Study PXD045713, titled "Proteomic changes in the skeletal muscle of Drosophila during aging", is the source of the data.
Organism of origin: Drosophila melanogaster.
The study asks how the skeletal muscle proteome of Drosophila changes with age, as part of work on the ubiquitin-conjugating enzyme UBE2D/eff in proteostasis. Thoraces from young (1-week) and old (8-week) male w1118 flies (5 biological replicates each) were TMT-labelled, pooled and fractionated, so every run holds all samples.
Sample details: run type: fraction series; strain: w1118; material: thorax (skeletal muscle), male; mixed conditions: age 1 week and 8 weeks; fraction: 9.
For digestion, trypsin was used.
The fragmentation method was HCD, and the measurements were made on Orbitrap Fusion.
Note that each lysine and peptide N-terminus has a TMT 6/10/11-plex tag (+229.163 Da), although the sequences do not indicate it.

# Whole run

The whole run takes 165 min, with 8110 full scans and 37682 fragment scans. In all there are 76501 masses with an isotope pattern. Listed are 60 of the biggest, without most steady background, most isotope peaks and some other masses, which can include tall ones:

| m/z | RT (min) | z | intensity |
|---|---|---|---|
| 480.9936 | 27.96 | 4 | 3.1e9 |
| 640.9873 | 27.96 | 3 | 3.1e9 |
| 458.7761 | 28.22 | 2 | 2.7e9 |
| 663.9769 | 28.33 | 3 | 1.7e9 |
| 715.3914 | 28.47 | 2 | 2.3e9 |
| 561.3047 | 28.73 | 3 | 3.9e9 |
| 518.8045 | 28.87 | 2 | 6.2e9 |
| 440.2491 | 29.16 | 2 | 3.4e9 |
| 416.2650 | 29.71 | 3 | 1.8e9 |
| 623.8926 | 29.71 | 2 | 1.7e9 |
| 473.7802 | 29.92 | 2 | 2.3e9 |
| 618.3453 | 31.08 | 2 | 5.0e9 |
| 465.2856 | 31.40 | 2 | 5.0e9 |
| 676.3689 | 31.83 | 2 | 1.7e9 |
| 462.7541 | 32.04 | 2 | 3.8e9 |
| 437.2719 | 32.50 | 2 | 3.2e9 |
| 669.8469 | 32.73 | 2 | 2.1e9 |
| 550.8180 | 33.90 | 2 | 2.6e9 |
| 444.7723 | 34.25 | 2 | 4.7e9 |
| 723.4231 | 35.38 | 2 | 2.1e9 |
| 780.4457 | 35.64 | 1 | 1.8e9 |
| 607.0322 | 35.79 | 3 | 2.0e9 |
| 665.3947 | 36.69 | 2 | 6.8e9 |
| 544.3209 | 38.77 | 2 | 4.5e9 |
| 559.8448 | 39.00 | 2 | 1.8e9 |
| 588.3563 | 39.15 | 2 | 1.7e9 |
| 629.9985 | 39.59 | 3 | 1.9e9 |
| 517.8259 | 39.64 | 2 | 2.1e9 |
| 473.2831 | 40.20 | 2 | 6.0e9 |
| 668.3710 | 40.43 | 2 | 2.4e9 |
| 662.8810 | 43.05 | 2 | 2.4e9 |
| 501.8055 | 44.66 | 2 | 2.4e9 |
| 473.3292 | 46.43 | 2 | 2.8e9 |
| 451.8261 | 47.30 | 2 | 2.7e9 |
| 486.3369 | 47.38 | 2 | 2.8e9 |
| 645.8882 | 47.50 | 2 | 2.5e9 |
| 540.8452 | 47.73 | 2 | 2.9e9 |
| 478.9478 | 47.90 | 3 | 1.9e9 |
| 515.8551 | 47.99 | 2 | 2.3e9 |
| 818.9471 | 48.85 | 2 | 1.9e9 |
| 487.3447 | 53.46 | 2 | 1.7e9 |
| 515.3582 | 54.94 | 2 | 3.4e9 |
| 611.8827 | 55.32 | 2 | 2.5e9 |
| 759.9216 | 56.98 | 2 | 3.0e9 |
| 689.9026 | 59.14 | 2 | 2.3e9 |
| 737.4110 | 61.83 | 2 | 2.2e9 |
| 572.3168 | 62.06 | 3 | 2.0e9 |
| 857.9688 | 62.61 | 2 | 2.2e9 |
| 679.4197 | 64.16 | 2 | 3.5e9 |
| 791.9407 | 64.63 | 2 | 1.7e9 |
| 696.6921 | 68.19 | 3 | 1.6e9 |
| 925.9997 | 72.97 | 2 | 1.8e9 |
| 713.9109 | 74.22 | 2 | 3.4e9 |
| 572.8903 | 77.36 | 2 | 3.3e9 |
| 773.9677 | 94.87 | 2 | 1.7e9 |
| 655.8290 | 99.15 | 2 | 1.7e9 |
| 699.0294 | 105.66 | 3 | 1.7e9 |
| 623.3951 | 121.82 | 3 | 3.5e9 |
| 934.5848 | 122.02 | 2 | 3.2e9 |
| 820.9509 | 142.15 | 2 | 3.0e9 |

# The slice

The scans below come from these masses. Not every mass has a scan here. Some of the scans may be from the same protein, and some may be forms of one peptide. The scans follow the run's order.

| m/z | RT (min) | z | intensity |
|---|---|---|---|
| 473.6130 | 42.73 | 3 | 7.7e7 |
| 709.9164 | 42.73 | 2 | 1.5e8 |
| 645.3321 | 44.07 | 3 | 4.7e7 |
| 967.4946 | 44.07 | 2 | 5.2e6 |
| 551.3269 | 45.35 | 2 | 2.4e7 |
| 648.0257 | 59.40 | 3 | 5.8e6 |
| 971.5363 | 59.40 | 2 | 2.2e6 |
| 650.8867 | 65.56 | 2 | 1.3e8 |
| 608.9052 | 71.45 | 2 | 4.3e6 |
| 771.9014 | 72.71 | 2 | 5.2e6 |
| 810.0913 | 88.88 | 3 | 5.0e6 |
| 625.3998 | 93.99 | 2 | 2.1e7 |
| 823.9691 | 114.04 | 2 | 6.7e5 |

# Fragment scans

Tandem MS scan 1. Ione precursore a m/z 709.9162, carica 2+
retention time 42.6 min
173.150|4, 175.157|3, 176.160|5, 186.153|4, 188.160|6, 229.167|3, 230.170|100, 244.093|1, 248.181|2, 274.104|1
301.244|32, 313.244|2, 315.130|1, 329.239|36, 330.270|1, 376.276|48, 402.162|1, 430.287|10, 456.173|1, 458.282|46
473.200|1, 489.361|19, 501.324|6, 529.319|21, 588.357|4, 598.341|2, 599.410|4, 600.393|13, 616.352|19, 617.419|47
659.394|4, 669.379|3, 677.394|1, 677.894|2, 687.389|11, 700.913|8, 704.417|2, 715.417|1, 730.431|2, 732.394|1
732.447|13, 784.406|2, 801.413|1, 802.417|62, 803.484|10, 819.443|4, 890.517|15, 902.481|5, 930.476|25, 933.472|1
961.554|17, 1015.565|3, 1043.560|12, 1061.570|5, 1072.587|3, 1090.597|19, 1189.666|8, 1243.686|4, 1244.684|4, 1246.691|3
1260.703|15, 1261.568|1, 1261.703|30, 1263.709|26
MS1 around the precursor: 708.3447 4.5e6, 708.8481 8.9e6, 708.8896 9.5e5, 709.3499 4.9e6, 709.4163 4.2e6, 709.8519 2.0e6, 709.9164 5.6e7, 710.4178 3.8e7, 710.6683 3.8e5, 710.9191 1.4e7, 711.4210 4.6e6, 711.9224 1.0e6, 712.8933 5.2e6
Best hit: VEASADQLK
Match confidence: 0.99
Explained peaks: y1+ +K (376.276), y2+ +L (489.361), y3+ +Q (617.419), y4+ +D (732.447), y5+ +A (803.484), y6+ +S (890.517), y7+ +A (961.554), y8+ +E (1090.597), b1+ +V (329.239), b2+ +E (458.282), b3+ +A (529.319), b4+ +S (616.352), b5+ +A (687.389), b6+ +D (802.417), b7+ +Q (930.476), b8+ +L (1043.560), y3-H2O+ (599.410), y3-NH3+ (600.393), y4-NH3+ (715.417), y8-H2O+ (1072.587), b4-H2O+ (598.341), b5-H2O+ (669.379), b6-H2O+ (784.406), a1+ (301.244), a2+ (430.287), a3+ (501.324), a4+ (588.357), a5+ (659.394), a7+ (902.481), a8+ (1015.565), prec-H2O++ (700.913), internal-DQ (244.093), internal-SAD (274.104), internal-ADQ (315.130), internal-SADQ (402.162), intact tag (230.170)

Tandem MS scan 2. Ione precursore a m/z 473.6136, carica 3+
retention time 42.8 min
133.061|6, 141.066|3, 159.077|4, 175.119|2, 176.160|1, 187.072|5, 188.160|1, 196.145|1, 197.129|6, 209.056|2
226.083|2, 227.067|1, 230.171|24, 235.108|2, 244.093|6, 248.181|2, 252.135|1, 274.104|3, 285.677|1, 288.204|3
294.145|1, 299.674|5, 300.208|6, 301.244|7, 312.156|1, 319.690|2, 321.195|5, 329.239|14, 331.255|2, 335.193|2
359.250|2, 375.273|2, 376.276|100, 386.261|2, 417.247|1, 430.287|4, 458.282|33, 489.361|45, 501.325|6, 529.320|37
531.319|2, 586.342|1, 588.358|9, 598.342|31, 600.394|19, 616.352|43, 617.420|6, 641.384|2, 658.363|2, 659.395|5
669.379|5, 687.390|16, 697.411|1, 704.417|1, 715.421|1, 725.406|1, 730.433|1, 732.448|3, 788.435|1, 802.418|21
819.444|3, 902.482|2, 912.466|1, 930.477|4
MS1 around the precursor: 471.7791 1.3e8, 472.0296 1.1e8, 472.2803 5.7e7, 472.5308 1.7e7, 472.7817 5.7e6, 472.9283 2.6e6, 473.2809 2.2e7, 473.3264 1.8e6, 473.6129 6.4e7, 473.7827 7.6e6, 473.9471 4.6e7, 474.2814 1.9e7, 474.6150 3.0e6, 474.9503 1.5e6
The same neutral mass as scan 1, in a different charge state and at about the same time. Recurring here: that scan's b4+, b5+, b6+, b7+, y1+, y2+, y3+ and y4+.
Best hit: VEASADQLK
Match confidence: 0.99
Explained peaks: y1+ +K (376.276), y2+ +L (489.361), y3+ +Q (617.420), y4+ +D (732.448), b1+ +V (329.239), b2+ +E (458.282), b3+ +A (529.320), b4+ +S (616.352), b5+ +A (687.390), b6+ +D (802.418), b7+ +Q (930.477), y1-NH3+ (359.250), y3-NH3+ (600.394), y4-NH3+ (715.421), b4-H2O+ (598.342), b5-H2O+ (669.379), b7-H2O+ (912.466), a1+ (301.244), a2+ (430.287), a3+ (501.325), a4+ (588.358), a5+ (659.395), a7+ (902.482), internal-AS-H2O (141.066), internal-AS (159.077), internal-AD (187.072), internal-DQ (244.093), internal-SAD (274.104), intact tag (230.171)

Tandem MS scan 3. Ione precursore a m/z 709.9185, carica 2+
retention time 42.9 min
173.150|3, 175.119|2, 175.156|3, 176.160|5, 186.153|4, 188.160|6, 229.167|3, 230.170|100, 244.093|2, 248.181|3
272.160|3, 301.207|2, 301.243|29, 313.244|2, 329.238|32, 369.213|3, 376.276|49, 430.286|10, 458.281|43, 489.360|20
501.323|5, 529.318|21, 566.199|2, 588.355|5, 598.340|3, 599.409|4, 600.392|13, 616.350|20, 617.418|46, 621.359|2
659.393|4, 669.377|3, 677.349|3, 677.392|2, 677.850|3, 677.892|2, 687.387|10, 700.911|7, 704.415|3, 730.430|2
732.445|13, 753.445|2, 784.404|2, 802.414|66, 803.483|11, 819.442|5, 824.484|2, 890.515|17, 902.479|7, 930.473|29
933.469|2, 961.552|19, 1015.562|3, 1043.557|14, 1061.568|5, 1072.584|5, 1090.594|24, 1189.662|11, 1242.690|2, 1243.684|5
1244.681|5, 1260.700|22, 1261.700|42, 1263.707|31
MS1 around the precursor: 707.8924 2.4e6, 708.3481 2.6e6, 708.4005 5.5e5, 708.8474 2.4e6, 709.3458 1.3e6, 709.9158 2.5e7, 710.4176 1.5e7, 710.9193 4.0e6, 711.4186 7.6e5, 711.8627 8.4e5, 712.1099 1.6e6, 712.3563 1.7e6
Same neutral mass as scan 2, in a different charge state and at about the same time. The peaks in common include scan 2's b4+, b5+, b6+, b7+, y1+, y2+, y3+ and y4+.
Best hit: VEASADQLK
Match confidence: 0.99
Explained peaks: y1+ +K (376.276), y2+ +L (489.360), y3+ +Q (617.418), y4+ +D (732.445), y5+ +A (803.483), y6+ +S (890.515), y7+ +A (961.552), y8+ +E (1090.594), b1+ +V (329.238), b2+ +E (458.281), b3+ +A (529.318), b4+ +S (616.350), b5+ +A (687.387), b6+ +D (802.414), b7+ +Q (930.473), b8+ +L (1043.557), y3-H2O+ (599.409), y3-NH3+ (600.392), y8-H2O+ (1072.584), b4-H2O+ (598.340), b5-H2O+ (669.377), b6-H2O+ (784.404), a1+ (301.243), a2+ (430.286), a3+ (501.323), a4+ (588.355), a5+ (659.393), a7+ (902.479), a8+ (1015.562), prec-H2O++ (700.911), internal-DQ (244.093), intact tag (230.170)

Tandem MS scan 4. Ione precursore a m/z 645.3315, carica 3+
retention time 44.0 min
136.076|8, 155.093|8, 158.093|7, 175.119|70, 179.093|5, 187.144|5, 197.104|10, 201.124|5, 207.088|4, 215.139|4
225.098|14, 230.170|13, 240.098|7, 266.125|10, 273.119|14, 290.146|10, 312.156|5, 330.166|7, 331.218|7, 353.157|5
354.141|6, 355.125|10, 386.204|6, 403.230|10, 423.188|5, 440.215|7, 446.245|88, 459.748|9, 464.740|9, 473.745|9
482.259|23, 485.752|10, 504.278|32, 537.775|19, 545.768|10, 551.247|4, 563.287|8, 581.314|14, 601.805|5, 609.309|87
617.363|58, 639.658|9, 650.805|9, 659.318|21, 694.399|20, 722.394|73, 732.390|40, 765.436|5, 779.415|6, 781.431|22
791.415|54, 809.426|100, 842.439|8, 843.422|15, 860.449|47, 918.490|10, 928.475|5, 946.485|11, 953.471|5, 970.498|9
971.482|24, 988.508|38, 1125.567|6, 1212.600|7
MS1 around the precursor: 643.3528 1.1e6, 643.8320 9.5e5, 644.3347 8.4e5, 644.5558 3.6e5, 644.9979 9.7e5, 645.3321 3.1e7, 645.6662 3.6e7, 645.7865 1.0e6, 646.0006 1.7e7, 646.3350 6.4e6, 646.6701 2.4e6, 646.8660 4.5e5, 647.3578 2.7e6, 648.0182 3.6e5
Best hit: TDYLSHQQDITIDR
Match confidence: 0.99
Explained peaks: y1+ +R (175.119), y2+ +D (290.146), y3+ +I (403.230), y4+ +T (504.278), y5+ +I (617.363), y6+ +D (732.390), y7+ +Q (860.449), y8+ +Q (988.508), y9+ +H (1125.567), y9++ (563.287), y10+ +S (1212.600), b1+ +T (331.218), b2+ +D (446.245), b3+ +Y (609.309), b4+ +L (722.394), b5+ +S (809.426), b6+ +H (946.485), b6++ (473.745), b7++ +Q (537.775), b8++ +Q (601.805), b9++ +D (659.318), y1-NH3+ (158.093), y2-NH3+ (273.119), y3-NH3+ (386.204), y7-H2O+ (842.439), y7-NH3+ (843.422), y8-H2O+ (970.498), y8-NH3+ (971.482), y8-H2O++ (485.752), b5-H2O+ (791.415), b6-H2O+ (928.475), b6-H2O++ (464.740), b9-NH3++ (650.805), a3+ (581.314), a4+ (694.399), a5+ (781.431), a6+ (918.490), prec-NH3+++ (639.658), internal-IT-CO (187.144), internal-SH-CO (197.104), internal-LS (201.124), internal-SH-H2O (207.088), internal-IT (215.139), internal-SH (225.098), internal-HQ (266.125), internal-DIT-H2O (312.156), internal-DIT (330.166), internal-SHQ (353.157), imm Y (136.076), intact tag (230.170)

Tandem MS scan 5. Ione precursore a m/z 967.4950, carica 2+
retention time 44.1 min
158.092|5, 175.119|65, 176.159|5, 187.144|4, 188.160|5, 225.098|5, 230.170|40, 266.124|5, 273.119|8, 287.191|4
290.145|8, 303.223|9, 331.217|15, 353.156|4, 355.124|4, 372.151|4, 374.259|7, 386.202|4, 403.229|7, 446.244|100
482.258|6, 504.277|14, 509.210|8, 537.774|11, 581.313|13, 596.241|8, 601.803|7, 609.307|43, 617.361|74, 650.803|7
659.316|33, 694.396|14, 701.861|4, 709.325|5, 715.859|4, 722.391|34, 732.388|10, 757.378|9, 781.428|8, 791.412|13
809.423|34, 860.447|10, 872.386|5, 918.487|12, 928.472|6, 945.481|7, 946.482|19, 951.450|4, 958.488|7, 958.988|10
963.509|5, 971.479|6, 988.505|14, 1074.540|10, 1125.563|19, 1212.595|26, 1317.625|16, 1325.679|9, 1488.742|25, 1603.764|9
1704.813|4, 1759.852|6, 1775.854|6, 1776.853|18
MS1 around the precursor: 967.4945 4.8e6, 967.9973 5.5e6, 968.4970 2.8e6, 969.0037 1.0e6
Same neutral mass as scan 4, at another charge and at about the same time. The peaks in common include that scan's y3+, y4+, y5+, y6+, y7+, y8+, y9+ and y10+.
Best hit: TDYLSHQQDITIDR
Match confidence: 0.99
Explained peaks: y1+ +R (175.119), y2+ +D (290.145), y3+ +I (403.229), y4+ +T (504.277), y5+ +I (617.361), y6+ +D (732.388), y7+ +Q (860.447), y8+ +Q (988.505), y9+ +H (1125.563), y10+ +S (1212.595), y11+ +L (1325.679), y12+ +Y (1488.742), y13+ +D (1603.764), b1+ +T (331.217), b2+ +D (446.244), b3+ +Y (609.307), b4+ +L (722.391), b5+ +S (809.423), b6+ +H (946.482), b7+ +Q (1074.540), b7++ (537.774), b8++ +Q (601.803), b9+ +D (1317.625), b9++ (659.316), b10++ +I (715.859), b13+ +TID (1759.852), y1-NH3+ (158.092), y2-NH3+ (273.119), y3-NH3+ (386.202), y8-NH3+ (971.479), b5-H2O+ (791.412), b6-H2O+ (928.472), b9-NH3++ (650.803), b11-H2O++ (757.378), a1+ (303.223), a3+ (581.313), a4+ (694.396), a5+ (781.428), a6+ (918.487), prec-H2O++ (958.488), prec-NH3++ (958.988), internal-SH (225.098), internal-HQ (266.124), internal-SHQ (353.156), internal-QQD (372.151), internal-HQQD (509.210), intact tag (230.170)

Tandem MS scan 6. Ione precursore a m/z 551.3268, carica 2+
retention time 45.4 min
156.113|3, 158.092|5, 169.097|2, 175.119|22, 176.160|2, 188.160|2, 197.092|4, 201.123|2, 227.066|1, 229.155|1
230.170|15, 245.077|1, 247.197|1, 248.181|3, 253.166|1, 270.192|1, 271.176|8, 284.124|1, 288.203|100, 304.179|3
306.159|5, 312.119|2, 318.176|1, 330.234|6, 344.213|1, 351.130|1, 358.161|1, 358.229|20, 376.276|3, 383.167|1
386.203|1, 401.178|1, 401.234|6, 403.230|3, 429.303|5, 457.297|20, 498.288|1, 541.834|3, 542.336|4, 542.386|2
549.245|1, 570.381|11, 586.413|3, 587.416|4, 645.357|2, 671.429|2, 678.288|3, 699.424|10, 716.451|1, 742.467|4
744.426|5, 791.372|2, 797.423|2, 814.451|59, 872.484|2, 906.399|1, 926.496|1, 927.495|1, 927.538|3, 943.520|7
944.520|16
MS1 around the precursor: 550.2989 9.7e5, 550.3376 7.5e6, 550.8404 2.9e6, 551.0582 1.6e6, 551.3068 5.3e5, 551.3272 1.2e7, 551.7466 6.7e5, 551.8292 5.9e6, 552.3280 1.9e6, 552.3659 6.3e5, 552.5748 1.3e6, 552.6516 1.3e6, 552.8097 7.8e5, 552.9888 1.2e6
Best hit: QVIEDLR
Match confidence: 0.99
Explained peaks: y1+ +R (175.119), y2+ +L (288.203), y3+ +D (403.230), y5+ +IE (645.357), y6+ +V (744.426), b1+ +Q (358.229), b2+ +V (457.297), b3+ +I (570.381), b4+ +E (699.424), b5+ +D (814.451), b6+ +L (927.538), y1-NH3+ (158.092), y2-H2O+ (270.192), y2-NH3+ (271.176), y3-NH3+ (386.203), b5-NH3+ (797.423), a1+ (330.234), a2+ (429.303), a3+ (542.386), a4+ (671.429), internal-ED-H2O (227.066), internal-ED (245.077), internal-IED (358.161), intact tag (230.170)

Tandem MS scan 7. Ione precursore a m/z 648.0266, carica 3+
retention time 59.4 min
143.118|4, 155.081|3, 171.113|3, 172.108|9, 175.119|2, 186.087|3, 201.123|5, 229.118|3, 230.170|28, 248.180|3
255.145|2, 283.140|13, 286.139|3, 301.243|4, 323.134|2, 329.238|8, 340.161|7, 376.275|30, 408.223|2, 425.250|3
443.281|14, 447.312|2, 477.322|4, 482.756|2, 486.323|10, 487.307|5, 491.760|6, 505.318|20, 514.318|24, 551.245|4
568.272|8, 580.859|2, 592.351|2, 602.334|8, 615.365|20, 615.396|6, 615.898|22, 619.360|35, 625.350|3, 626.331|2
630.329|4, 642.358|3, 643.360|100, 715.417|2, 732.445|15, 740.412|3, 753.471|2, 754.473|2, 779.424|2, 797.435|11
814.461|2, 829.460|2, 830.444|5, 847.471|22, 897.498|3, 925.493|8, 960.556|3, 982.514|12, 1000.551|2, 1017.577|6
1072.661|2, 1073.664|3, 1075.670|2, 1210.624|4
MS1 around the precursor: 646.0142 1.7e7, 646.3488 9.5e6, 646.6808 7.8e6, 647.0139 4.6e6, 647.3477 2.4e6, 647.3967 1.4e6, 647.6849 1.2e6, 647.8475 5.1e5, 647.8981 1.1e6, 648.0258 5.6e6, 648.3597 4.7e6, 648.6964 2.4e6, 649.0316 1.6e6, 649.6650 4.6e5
Best hit: VNAEPGQGLDLNEK
Match confidence: 0.99
Explained peaks: y1+ +K (376.275), y2+ +E (505.318), y3+ +N (619.360), y4+ +L (732.445), y5+ +D (847.471), y6+ +L (960.556), y7+ +G (1017.577), b1+ +V (329.238), b2+ +N (443.281), b3+ +A (514.318), b4+ +E (643.360), b5+ +P (740.412), b6+ +G (797.435), b7+ +Q (925.493), b8+ +G (982.514), b10+ +LD (1210.624), y2-H2O+ (487.307), y3-NH3+ (602.334), y4-NH3+ (715.417), y5-H2O+ (829.460), y5-NH3+ (830.444), y7-NH3+ (1000.551), b4-H2O+ (625.350), b4-NH3+ (626.331), b6-H2O+ (779.424), a1+ (301.243), a3+ (486.323), a4+ (615.365), a7+ (897.498), internal-GL-CO (143.118), internal-PG (155.081), internal-GL (171.113), internal-NA (186.087), internal-LD-CO (201.123), internal-LD (229.118), internal-PGQ (283.140), internal-GLD (286.139), internal-PGQG (340.161), internal-PGQGLD (568.272), intact tag (230.170)

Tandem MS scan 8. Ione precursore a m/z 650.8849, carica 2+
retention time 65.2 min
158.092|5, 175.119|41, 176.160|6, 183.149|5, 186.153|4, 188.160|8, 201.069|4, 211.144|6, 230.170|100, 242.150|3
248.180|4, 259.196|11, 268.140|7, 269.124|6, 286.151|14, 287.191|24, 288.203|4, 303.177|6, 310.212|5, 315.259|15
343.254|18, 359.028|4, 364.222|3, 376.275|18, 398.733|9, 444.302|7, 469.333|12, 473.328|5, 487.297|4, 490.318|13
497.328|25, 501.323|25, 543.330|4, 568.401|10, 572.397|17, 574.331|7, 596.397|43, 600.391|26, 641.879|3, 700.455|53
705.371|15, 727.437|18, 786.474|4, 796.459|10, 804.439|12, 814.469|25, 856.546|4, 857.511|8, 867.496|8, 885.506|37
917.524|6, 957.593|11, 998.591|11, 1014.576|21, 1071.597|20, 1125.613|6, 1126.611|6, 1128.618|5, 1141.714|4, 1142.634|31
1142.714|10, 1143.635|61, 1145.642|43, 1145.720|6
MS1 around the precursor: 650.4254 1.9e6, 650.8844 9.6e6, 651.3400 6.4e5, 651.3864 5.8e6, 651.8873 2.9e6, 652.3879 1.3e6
Best hit: GPLVMSAIQR
Match confidence: 0.99
Explained peaks: y1+ +R (175.119), y2+ +Q (303.177), y4+ +AI (487.297), y5+ +S (574.331), y6+ +M (705.371), y7+ +V (804.439), y8+ +L (917.524), y9+ +P (1014.576), b1+ +G (287.191), b3+ +PL (497.328), b4+ +V (596.397), b5+ +M (727.437), b6+ +S (814.469), b7+ +A (885.506), b8+ +I (998.591), y1-NH3+ (158.092), y2-NH3+ (286.151), b6-H2O+ (796.459), b7-H2O+ (867.496), a1+ (259.196), a3+ (469.333), a4+ (568.401), a6+ (786.474), a7+ (857.511), prec-H2O++ (641.879), internal-PLV (310.212), intact tag (230.170)
Apparently also in the isolation window: ITGVPLNK/2 at m/z 650.42, with y1+ (376.275), b2+ (444.302), y2+ (490.318), b3+ (501.323), b4+ (600.391), y4+ (700.455), y6+ (856.546), y7+ (957.593)

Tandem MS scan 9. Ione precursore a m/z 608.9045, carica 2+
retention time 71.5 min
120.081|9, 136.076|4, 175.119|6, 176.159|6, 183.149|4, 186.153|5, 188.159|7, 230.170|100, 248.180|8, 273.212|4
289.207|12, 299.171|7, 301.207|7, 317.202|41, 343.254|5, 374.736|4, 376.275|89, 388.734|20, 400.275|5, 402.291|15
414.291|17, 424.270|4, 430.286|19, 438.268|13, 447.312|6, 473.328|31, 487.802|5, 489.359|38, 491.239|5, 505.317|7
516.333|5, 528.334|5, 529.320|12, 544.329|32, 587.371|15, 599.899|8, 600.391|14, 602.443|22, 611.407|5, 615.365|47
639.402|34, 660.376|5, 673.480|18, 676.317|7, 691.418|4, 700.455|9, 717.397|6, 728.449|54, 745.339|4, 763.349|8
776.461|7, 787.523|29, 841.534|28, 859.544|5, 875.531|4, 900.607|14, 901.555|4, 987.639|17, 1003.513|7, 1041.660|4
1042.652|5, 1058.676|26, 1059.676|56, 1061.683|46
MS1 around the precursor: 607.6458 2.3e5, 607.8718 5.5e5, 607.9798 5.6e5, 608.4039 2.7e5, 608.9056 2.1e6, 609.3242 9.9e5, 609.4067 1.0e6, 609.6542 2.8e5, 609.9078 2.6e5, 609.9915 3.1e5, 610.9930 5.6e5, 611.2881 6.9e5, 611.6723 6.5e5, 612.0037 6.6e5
Best hit: SINALIK
Match confidence: 0.99
Explained peaks: y1+ +K (376.275), y2+ +I (489.359), y3+ +L (602.443), y4+ +A (673.480), y5+ +N (787.523), y6+ +I (900.607), b1+ +S (317.202), b2+ +I (430.286), b3+ +N (544.329), b4+ +A (615.365), b5+ +L (728.449), b6+ +I (841.534), a1+ (289.207), a2+ (402.291), a3+ (516.333), a4+ (587.371), a5+ (700.455), prec-H2O++ (599.899), prec-NH3++ (600.391), internal-INA (299.171), intact tag (230.170)

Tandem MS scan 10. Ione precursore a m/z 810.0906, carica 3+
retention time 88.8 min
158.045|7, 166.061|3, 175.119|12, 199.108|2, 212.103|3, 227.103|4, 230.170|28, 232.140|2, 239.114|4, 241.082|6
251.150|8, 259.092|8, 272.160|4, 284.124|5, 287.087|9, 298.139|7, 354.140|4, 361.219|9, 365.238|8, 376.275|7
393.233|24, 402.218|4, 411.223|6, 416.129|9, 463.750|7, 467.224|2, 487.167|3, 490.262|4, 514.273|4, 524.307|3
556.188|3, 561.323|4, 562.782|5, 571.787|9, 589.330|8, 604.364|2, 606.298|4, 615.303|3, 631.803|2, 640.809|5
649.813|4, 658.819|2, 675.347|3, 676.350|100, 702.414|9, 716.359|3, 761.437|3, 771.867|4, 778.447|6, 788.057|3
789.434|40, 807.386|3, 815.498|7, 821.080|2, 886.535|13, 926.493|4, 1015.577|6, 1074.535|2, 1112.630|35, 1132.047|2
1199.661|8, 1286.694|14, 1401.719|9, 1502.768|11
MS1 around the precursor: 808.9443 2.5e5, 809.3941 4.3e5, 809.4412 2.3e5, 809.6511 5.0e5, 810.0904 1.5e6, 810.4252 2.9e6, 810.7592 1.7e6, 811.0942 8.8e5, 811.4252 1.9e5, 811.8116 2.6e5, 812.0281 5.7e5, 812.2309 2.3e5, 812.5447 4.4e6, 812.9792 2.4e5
Best hit: YPADIHTDSSPEALIVESVR
Match confidence: 0.99
Explained peaks: y1+ +R (175.119), y3+ +SV (361.219), y4+ +E (490.262), y5+ +V (589.330), y6+ +I (702.414), y7+ +L (815.498), y8+ +A (886.535), y9+ +E (1015.577), y10+ +P (1112.630), y11+ +S (1199.661), y12+ +S (1286.694), y13+ +D (1401.719), y14+ +T (1502.768), b1+ +Y (393.233), b3+ +PA (561.323), b4+ +D (676.350), b5+ +I (789.434), b6+ +H (926.493), b6++ (463.750), b7++ +T (514.273), b8++ +D (571.787), b9++ +S (615.303), b10++ +S (658.819), b12++ +PE (771.867), b13++ +A (807.386), b8-H2O++ (562.782), b9-H2O++ (606.298), b10-H2O++ (649.813), a1+ (365.238), a5+ (761.437), internal-PE-CO (199.108), internal-PE (227.103), internal-HT (239.114), internal-IH (251.150), internal-PAD (284.124), internal-PEA (298.139), internal-HTD (354.140), internal-PEAL (411.223), internal-DIHT (467.224), internal-PEALI (524.307), intact tag (230.170)

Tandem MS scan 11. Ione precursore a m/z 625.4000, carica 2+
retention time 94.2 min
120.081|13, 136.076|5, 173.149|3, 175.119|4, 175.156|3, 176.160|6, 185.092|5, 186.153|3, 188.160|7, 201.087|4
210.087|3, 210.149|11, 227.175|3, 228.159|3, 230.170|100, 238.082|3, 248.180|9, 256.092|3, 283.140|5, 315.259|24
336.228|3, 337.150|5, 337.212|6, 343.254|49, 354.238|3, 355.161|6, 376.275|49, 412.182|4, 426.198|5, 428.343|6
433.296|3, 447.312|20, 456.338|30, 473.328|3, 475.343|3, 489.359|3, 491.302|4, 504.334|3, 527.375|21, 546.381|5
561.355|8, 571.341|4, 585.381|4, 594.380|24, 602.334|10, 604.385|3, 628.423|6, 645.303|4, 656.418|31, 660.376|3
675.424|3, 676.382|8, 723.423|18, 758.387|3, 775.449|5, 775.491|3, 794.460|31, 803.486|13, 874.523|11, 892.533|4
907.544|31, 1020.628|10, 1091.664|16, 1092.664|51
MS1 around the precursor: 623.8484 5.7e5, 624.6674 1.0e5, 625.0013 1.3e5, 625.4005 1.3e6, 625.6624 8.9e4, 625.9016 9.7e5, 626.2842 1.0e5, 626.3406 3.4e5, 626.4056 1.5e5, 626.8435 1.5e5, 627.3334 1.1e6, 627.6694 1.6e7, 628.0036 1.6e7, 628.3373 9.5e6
Best hit: LLAEFAK
Match confidence: 0.99
Explained peaks: y1+ +K (376.275), y2+ +A (447.312), y3+ +F (594.380), y4+ +E (723.423), y5+ +A (794.460), y6+ +L (907.544), b1+ +L (343.254), b2+ +L (456.338), b3+ +A (527.375), b4+ +E (656.418), b5+ +F (803.486), b6+ +A (874.523), a1+ (315.259), a2+ (428.343), a4+ (628.423), a5+ (775.491), internal-AE (201.087), imm F (120.081), intact tag (230.170)

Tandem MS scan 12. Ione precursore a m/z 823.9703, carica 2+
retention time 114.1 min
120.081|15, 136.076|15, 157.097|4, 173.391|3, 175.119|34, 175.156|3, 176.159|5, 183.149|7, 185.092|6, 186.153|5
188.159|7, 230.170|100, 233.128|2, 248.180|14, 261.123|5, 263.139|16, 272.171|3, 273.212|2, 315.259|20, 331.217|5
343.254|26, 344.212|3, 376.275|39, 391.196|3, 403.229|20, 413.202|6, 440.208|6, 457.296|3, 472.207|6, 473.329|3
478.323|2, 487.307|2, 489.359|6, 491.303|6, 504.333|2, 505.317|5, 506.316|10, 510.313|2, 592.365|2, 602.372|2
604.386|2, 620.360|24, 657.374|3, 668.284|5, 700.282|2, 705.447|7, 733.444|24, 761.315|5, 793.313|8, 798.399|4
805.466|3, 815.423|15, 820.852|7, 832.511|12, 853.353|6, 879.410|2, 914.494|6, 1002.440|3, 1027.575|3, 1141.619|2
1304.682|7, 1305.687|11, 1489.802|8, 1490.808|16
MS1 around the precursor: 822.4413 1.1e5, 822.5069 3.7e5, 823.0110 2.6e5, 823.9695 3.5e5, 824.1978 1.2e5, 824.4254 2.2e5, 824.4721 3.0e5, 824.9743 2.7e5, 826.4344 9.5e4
Best hit: IYNLVPSLDLDR
Match confidence: 0.95
Explained peaks: y1+ +R (175.119), y3+ +LD (403.229), y7+ (815.423), y8+ +V (914.494), y9+ +L (1027.575), y10+ +N (1141.619), y11+ +Y (1304.682), b1+ +I (343.254), b2+ +Y (506.316), b3+ +N (620.360), b4+ +L (733.444), b5+ +V (832.511), y7-NH3+ (798.399), a1+ (315.259), a2+ (478.323), a3+ (592.365), a4+ (705.447), internal-YNL (391.196), internal-PSLD (413.202), imm Y (136.076), intact tag (230.170), y11+ iso1 (1305.687)

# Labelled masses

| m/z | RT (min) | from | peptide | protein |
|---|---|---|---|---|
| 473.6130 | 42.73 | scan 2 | VEASADQLK | Uncharacterized protein, isoform M (M9PF57) |
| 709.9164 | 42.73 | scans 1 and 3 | VEASADQLK | Uncharacterized protein, isoform M (M9PF57) |
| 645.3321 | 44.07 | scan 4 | TDYLSHQQDITIDR | Uncharacterized protein, isoform M (M9PF57) |
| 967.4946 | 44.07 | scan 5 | TDYLSHQQDITIDR | Uncharacterized protein, isoform M (M9PF57) |
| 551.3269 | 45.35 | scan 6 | QVIEDLR | Tig |
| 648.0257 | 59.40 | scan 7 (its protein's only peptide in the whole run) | VNAEPGQGLDLNEK | Damm (rests on one peptide) |
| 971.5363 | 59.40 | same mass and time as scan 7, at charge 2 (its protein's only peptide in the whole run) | VNAEPGQGLDLNEK | Damm (rests on one peptide) |
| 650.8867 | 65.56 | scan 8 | GPLVMSAIQR | Nubpl |
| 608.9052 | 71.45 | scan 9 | SINALIK | Protein takeout (Q9VDF8) |
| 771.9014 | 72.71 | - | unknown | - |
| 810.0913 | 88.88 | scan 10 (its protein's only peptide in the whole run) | YPADIHTDSSPEALIVESVR | GTPase Era, mitochondrial (Q9VG07) (rests on one peptide) |
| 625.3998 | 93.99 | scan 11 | LLAEFAK | Tig |
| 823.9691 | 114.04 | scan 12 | IYNLVPSLDLDR | Protein takeout (Q9VDF8) |

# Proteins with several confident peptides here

- Scans 1, 2, 3, 4 and 5: 2 peptides of Uncharacterized protein, isoform M (CG8154, M9PF57). These scans cover residues 111-124 and 414-422 of its 1385 residues.
- Scans 6 and 11: 2 peptides of Tiggrin (Tig, Q9VMD9). These scans cover residues 1200-1206 and 1851-1857 of its 2188 residues.
- Scans 9 and 12: 2 peptides of Protein takeout (Dmel\CG31189, Q9VDF8). These scans cover residues 41-47 and 174-185 of its 258 residues.